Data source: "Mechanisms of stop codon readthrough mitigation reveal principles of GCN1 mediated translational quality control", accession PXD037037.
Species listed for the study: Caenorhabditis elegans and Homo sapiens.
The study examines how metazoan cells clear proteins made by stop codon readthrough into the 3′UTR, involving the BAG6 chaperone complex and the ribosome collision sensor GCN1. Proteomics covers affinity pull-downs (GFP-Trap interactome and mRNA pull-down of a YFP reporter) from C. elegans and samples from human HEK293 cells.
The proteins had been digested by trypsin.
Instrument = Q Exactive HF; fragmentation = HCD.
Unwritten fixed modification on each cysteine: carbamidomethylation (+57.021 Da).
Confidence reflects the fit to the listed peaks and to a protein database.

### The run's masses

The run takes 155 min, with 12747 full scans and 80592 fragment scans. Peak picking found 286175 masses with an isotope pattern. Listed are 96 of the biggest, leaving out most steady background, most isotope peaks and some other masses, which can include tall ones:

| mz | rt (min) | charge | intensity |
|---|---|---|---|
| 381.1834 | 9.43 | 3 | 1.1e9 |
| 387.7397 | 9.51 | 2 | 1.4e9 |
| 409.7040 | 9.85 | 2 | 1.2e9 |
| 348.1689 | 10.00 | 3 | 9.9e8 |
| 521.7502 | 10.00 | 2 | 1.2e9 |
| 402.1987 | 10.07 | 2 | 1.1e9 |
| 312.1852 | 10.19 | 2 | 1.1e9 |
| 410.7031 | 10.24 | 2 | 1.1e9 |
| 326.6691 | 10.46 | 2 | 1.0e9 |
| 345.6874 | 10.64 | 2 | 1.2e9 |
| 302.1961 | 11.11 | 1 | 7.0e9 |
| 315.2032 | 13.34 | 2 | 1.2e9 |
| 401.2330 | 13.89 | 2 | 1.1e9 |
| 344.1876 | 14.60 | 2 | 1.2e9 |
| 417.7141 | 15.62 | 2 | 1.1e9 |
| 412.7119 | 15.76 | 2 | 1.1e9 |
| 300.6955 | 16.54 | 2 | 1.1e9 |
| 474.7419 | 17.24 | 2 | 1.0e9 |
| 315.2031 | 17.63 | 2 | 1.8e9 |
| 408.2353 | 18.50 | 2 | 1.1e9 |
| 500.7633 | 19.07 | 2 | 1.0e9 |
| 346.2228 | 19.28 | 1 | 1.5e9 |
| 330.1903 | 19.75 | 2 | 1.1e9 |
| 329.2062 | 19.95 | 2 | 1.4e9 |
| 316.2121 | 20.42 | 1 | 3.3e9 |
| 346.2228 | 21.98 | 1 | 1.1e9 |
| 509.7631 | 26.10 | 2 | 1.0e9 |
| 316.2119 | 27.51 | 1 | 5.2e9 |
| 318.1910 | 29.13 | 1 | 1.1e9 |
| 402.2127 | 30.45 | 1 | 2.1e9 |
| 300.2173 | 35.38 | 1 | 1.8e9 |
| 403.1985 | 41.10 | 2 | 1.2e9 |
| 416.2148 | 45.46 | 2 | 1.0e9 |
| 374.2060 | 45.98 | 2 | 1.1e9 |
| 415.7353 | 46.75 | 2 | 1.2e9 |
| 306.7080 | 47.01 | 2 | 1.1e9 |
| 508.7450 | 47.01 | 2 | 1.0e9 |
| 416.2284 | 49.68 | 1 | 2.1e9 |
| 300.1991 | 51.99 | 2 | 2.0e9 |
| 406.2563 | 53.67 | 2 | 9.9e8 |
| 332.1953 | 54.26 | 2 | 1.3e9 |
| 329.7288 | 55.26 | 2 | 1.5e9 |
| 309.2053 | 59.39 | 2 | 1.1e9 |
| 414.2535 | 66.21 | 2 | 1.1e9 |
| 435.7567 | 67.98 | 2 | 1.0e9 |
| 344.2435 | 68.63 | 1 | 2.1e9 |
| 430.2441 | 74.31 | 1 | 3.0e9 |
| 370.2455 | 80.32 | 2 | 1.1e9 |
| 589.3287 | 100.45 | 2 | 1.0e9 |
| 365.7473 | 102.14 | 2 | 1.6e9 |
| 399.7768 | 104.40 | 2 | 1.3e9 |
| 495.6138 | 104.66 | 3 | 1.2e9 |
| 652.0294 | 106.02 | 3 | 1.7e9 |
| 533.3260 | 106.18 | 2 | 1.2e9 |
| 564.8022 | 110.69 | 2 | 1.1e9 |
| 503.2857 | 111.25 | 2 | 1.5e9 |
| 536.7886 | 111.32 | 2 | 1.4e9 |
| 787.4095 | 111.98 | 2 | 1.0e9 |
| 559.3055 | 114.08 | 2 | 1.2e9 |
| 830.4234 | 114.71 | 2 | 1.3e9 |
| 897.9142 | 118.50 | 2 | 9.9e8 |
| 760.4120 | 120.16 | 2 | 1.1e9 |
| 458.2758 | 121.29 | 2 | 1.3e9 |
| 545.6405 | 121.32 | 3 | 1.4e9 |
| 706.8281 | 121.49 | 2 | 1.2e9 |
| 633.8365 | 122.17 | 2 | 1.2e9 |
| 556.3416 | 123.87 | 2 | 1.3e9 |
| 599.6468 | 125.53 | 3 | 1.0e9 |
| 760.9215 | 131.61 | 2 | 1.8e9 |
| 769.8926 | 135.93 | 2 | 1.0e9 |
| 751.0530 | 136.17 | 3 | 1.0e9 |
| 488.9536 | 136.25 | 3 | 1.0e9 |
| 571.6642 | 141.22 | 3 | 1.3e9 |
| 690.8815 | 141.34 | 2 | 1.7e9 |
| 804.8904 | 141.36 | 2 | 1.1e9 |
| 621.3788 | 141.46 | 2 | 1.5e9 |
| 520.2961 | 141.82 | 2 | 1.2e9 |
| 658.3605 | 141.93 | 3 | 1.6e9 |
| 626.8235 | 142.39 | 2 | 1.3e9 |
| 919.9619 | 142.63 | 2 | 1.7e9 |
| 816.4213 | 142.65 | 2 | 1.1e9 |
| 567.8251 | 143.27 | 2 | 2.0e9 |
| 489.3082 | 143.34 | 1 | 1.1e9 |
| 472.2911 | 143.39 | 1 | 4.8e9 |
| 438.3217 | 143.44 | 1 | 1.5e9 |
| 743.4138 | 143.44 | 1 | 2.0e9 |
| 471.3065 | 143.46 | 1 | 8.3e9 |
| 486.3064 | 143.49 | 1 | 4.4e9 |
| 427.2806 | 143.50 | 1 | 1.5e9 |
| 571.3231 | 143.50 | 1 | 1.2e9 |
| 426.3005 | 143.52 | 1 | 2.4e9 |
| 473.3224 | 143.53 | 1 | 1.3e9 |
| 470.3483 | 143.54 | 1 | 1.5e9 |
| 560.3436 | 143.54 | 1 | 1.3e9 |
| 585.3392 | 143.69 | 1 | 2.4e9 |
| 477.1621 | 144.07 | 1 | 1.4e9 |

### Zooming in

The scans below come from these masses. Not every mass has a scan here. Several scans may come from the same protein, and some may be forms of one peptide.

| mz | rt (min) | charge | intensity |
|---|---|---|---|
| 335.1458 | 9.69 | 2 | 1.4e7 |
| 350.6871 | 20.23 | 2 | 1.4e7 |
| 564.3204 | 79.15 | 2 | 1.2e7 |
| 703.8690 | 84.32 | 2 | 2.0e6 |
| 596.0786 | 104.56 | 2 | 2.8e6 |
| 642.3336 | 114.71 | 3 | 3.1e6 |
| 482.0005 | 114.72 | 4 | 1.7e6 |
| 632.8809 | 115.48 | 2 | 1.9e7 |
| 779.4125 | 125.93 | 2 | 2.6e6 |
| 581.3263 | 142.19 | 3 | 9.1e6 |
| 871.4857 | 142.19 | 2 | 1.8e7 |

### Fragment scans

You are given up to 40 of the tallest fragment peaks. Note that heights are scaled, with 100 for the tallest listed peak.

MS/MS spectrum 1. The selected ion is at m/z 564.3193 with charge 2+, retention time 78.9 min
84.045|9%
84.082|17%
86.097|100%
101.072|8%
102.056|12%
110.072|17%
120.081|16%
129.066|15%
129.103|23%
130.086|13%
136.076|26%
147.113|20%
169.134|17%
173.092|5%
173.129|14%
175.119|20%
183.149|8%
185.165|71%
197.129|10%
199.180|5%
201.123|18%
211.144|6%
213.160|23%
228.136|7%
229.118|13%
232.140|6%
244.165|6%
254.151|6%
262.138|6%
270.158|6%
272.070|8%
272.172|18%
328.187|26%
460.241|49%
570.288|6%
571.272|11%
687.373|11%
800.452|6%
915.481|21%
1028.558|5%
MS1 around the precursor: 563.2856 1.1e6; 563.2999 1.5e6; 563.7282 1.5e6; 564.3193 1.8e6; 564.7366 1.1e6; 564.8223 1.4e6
Leading candidate: VIDLINTDPK
Posterior probability: 99%
Protein: BACK domain-containing protein (C27D8.2, Q93289)
Labelled peaks:
84.045|9% none
84.082|17% immonium K-NH3
86.097|100% immonium L/I
101.072|8% none
102.056|12% none
110.072|17% none
120.081|16% none
129.066|15% none
129.103|23% y1-H2O
130.086|13% y1-NH3
136.076|26% none
147.113|20% y1
169.134|17% none
173.092|5% none
173.129|14% none
175.119|20% none
183.149|8% none
185.165|71% a2
197.129|10% none
199.180|5% none
201.123|18% ID-CO internal
211.144|6% none
213.160|23% b2
228.136|7% IN internal
229.118|13% ID internal
232.140|6% none
244.165|6% y2
254.151|6% none
262.138|6% none
270.158|6% none
272.070|8% none
272.172|18% none
328.187|26% b3
460.241|49% y4
570.288|6% none
571.272|11% none
687.373|11% y6
800.452|6% y7
915.481|21% y8
1028.558|5% y9

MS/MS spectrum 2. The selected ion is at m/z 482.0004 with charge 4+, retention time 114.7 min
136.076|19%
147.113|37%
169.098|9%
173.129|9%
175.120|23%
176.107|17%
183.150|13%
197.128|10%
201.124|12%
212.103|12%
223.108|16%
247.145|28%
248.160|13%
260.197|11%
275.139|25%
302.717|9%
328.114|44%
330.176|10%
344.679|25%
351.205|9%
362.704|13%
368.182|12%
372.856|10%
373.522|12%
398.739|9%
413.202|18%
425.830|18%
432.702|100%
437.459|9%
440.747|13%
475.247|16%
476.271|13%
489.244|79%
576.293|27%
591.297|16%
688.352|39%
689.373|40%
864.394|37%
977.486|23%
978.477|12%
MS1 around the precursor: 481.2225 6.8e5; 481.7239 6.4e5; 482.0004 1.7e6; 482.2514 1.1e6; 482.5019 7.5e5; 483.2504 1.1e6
Leading candidate: HGDRTPAELLFPDDITK
Posterior probability: 99%
Protein: Putative acid phosphatase 5 (pho-5, Q10944)
Labelled peaks:
136.076|19% none
147.113|37% y1
169.098|9% PA internal
173.129|9% none
175.120|23% none
176.107|17% none
183.150|13% none
197.128|10% none
201.124|12% none
212.103|12% none
223.108|16% none
247.145|28% none
248.160|13% y2
260.197|11% none
275.139|25% none
302.717|9% none
328.114|44% PDD internal
330.176|10% none
344.679|25% y6²⁺
351.205|9% none
362.704|13% none
368.182|12% b7²⁺
372.856|10% none
373.522|12% none
398.739|9% none
413.202|18% none
425.830|18% none
432.702|100% b8²⁺
437.459|9% none
440.747|13% none
475.247|16% none
476.271|13% y4
489.244|79% b9²⁺
576.293|27% none
591.297|16% y5
688.352|39% y6
689.373|40% none
864.394|37% b8
977.486|23% b9
978.477|12% none

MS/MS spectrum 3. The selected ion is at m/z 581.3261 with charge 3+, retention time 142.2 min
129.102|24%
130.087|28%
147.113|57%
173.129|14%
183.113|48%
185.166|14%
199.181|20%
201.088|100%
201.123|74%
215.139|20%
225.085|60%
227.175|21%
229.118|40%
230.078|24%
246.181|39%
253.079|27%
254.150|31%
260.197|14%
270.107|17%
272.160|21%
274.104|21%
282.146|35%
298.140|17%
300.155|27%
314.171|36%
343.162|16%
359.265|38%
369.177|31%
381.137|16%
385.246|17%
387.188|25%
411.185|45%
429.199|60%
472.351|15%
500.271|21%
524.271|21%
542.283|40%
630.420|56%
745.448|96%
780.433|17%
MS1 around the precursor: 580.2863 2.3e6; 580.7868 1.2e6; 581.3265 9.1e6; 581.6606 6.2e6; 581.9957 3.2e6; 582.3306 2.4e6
Leading candidate: EVAEIIDNLDGTILVK
Posterior probability: 99%
Protein: Calponin-homology (CH) domain-containing protein (fln-1, U4PBJ9)
Labelled peaks:
129.102|24% y1-H2O
130.087|28% y1-NH3
147.113|57% y1
173.129|14% none
183.113|48% none
185.166|14% none
199.181|20% II-CO internal
201.088|100% AE internal
201.123|74% a2
215.139|20% TI internal
225.085|60% none
227.175|21% II internal
229.118|40% b2
230.078|24% DN internal
246.181|39% y2
253.079|27% none
254.150|31% none
260.197|14% none
270.107|17% none
272.160|21% a3
274.104|21% DGT internal
282.146|35% b3-H2O
298.140|17% none
300.155|27% b3
314.171|36% AEI internal
343.162|16% IDN internal
359.265|38% y3
369.177|31% none
381.137|16% none
385.246|17% GTIL internal
387.188|25% LDGT internal
411.185|45% b4-H2O
429.199|60% b4
472.351|15% y4
500.271|21% none
524.271|21% b5-H2O
542.283|40% b5
630.420|56% y6
745.448|96% y7
780.433|17% none

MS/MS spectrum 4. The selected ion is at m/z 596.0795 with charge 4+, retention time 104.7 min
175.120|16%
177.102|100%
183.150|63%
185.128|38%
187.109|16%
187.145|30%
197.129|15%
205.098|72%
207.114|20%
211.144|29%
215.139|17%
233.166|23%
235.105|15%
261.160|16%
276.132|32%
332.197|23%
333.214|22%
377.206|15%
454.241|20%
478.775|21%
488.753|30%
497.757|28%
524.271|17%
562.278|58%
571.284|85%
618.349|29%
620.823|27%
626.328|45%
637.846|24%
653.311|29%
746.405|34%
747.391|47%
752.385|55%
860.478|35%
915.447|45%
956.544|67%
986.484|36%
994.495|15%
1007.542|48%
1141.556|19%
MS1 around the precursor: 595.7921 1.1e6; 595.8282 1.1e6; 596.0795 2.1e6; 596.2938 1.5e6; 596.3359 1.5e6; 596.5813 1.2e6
Leading candidate: RSHLSVGSTSEVALPITQQELK with an M+1 precursor
Posterior probability: 60%
Could also be: something unlisted - 40%
Protein: Calponin-homology (CH) domain-containing protein (fln-1, U4PBJ9), if the peptide is right
Labelled peaks:
175.120|16% none
177.102|100% none
183.150|63% none
185.128|38% none
187.109|16% none
187.145|30% none
197.129|15% none
205.098|72% none
207.114|20% none
211.144|29% none
215.139|17% none
233.166|23% none
235.105|15% none
261.160|16% none
276.132|32% none
332.197|23% none
333.214|22% none
377.206|15% none
454.241|20% b9-H2O²⁺
478.775|21% y8²⁺
488.753|30% none
497.757|28% b10-H2O²⁺
524.271|17% none
562.278|58% b11-H2O²⁺
571.284|85% b11²⁺
618.349|29% none
620.823|27% b12²⁺
626.328|45% none
637.846|24% none
653.311|29% none
746.405|34% y6
747.391|47% none
752.385|55% none
860.478|35% none
915.447|45% none
956.544|67% y8
986.484|36% none
994.495|15% none
1007.542|48% none
1141.556|19% b11

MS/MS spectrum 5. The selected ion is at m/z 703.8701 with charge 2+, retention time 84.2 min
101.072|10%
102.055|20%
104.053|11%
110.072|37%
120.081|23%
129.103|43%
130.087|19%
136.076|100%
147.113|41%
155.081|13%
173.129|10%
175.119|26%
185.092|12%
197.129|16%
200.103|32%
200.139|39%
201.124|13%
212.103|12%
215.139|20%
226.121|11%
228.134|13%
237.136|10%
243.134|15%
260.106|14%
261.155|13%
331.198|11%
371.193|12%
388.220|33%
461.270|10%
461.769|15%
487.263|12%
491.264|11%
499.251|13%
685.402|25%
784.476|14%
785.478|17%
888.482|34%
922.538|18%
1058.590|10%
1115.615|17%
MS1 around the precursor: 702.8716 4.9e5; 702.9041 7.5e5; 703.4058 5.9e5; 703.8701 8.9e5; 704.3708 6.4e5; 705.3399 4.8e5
Leading candidate: AGYGGLSVSVQGPSK
Posterior probability: 90%
Protein: Calponin-homology (CH) domain-containing protein (fln-1, U4PBJ9)
Labelled peaks:
101.072|10% a2
102.055|20% none
104.053|11% none
110.072|37% none
120.081|23% none
129.103|43% y1-H2O
130.087|19% y1-NH3
136.076|100% immonium Y
147.113|41% y1
155.081|13% none
173.129|10% none
175.119|26% none
185.092|12% none
197.129|16% none
200.103|32% none
200.139|39% none
201.124|13% none
212.103|12% none
215.139|20% none
226.121|11% none
228.134|13% GGL internal
237.136|10% none
243.134|15% none
260.106|14% none
261.155|13% none
331.198|11% y3
371.193|12% y4-NH3
388.220|33% y4
461.270|10% none
461.769|15% none
487.263|12% none
491.264|11% none
499.251|13% y5-NH3
685.402|25% none
784.476|14% none
785.478|17% none
888.482|34% y9
922.538|18% none
1058.590|10% y11
1115.615|17% y12

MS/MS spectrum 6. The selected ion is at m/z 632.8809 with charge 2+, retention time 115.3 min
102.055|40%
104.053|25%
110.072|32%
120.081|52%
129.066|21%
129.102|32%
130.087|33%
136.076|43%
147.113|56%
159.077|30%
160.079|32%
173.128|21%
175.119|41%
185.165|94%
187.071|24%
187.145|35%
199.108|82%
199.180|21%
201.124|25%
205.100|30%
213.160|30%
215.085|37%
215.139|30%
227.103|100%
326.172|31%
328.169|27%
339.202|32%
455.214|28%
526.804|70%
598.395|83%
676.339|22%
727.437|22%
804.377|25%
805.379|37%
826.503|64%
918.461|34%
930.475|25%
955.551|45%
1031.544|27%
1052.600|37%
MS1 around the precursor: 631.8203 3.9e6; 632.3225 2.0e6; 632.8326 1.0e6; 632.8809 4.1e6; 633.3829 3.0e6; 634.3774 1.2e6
Leading candidate: VLPEVEPQLIK
Posterior probability: 99%
Protein: Calponin-homology (CH) domain-containing protein (fln-1, U4PBJ9)
Labelled peaks:
102.055|40% immonium E
104.053|25% none
110.072|32% none
120.081|52% none
129.066|21% none
129.102|32% y1-H2O
130.087|33% y1-NH3
136.076|43% none
147.113|56% y1
159.077|30% none
160.079|32% none
173.128|21% none
175.119|41% none
185.165|94% a2
187.071|24% none
187.145|35% none
199.108|82% none
199.180|21% none
201.124|25% none
205.100|30% none
213.160|30% b2
215.085|37% none
215.139|30% none
227.103|100% none
326.172|31% PEV internal
328.169|27% none
339.202|32% PQL internal
455.214|28% PEVE internal
526.804|70% y9²⁺
598.395|83% y5
676.339|22% none
727.437|22% y6
804.377|25% none
805.379|37% none
826.503|64% y7
918.461|34% none
930.475|25% none
955.551|45% y8
1031.544|27% none
1052.600|37% y9

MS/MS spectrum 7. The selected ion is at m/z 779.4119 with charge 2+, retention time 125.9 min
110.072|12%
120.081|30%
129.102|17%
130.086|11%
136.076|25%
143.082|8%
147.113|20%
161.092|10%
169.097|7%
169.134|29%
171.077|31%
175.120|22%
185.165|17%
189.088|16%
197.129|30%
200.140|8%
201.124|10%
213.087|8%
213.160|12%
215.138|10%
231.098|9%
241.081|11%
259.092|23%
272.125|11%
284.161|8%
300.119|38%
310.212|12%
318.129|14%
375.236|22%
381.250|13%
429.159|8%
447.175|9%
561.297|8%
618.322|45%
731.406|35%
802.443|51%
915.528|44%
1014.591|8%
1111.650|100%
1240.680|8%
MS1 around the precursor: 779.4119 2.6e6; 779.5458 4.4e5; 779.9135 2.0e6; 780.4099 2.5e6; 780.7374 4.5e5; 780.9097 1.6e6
Leading candidate: STEEPVLALGADISR
Posterior probability: 99%
Protein: Pre-RNA processing 21 (prp-21, G5ECL3)
Labelled peaks:
110.072|12% none
120.081|30% none
129.102|17% none
130.086|11% none
136.076|25% none
143.082|8% none
147.113|20% none
161.092|10% a2
169.097|7% none
169.134|29% PV-CO internal
171.077|31% b2-H2O
175.120|22% y1
185.165|17% VL-CO internal
189.088|16% b2
197.129|30% PV internal
200.140|8% none
201.124|10% IS internal
213.087|8% TE-H2O internal
213.160|12% VL internal
215.138|10% none
231.098|9% TE internal
241.081|11% EE-H2O internal
259.092|23% EE internal
272.125|11% none
284.161|8% none
300.119|38% b3-H2O
310.212|12% PVL internal
318.129|14% b3
375.236|22% y3
381.250|13% PVLA internal
429.159|8% b4-H2O
447.175|9% b4
561.297|8% y5
618.322|45% y6
731.406|35% y7
802.443|51% y8
915.528|44% y9
1014.591|8% y10
1111.650|100% y11
1240.680|8% none

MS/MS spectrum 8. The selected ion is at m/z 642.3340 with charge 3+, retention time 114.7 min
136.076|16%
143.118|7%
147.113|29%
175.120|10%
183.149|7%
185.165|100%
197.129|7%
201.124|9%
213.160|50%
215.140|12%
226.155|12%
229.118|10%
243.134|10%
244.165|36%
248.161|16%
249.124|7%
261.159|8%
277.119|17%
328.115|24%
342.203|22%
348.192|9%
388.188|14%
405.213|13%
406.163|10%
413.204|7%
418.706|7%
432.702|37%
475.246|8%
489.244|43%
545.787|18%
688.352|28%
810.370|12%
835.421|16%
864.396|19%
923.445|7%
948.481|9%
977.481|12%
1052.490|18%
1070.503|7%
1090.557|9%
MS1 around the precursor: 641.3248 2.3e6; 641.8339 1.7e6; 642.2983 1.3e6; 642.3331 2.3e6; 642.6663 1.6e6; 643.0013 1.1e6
The same neutral mass as scan 2, in a different charge state and at about the same time. Recurring here: scan 2's b8, b8²⁺, b9, b9²⁺, y1, y2 and y6.
Leading candidate: HGDRTPAELLFPDDITK
Posterior probability: 90%
Protein: Putative acid phosphatase 5 (pho-5, Q10944)
Labelled peaks:
136.076|16% none
143.118|7% none
147.113|29% y1
175.120|10% none
183.149|7% none
185.165|100% none
197.129|7% none
201.124|9% none
213.160|50% none
215.140|12% none
226.155|12% none
229.118|10% none
243.134|10% none
244.165|36% none
248.161|16% y2
249.124|7% none
261.159|8% none
277.119|17% none
328.115|24% PDD internal
342.203|22% none
348.192|9% none
388.188|14% none
405.213|13% none
406.163|10% none
413.204|7% none
418.706|7% none
432.702|37% b8²⁺
475.246|8% none
489.244|43% b9²⁺
545.787|18% b10²⁺
688.352|28% y6
810.370|12% none
835.421|16% y7
864.396|19% b8
923.445|7% none
948.481|9% none
977.481|12% b9
1052.490|18% none
1070.503|7% none
1090.557|9% b10

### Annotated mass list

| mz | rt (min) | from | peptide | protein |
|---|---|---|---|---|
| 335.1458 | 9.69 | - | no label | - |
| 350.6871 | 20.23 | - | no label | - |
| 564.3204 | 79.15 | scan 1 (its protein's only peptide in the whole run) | VIDLINTDPK | C27D8.2 (rests on one peptide) |
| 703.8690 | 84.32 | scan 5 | AGYGGLSVSVQGPSK | fln-1 |
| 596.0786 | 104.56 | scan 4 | RSHLSVGSTSEVALPITQQELK with an M+1 precursor (uncertain) | fln-1, if the peptide is right |
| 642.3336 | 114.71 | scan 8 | HGDRTPAELLFPDDITK | pho-5 |
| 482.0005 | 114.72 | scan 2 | HGDRTPAELLFPDDITK | pho-5 |
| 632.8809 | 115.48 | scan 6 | VLPEVEPQLIK | fln-1 |
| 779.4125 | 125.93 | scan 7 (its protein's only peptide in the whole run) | STEEPVLALGADISR | prp-21 (rests on one peptide) |
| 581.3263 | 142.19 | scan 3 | EVAEIIDNLDGTILVK | fln-1 |
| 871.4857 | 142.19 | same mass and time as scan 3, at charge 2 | EVAEIIDNLDGTILVK | fln-1 |

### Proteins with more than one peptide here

- Scans 3, 5 and 6: 3 peptides of Calponin-homology (CH) domain-containing protein (fln-1, U4PBJ9). These scans cover residues 1115-1125, 1431-1446 and 1689-1703 of its 2259 residues. Scan 4 may belong here too.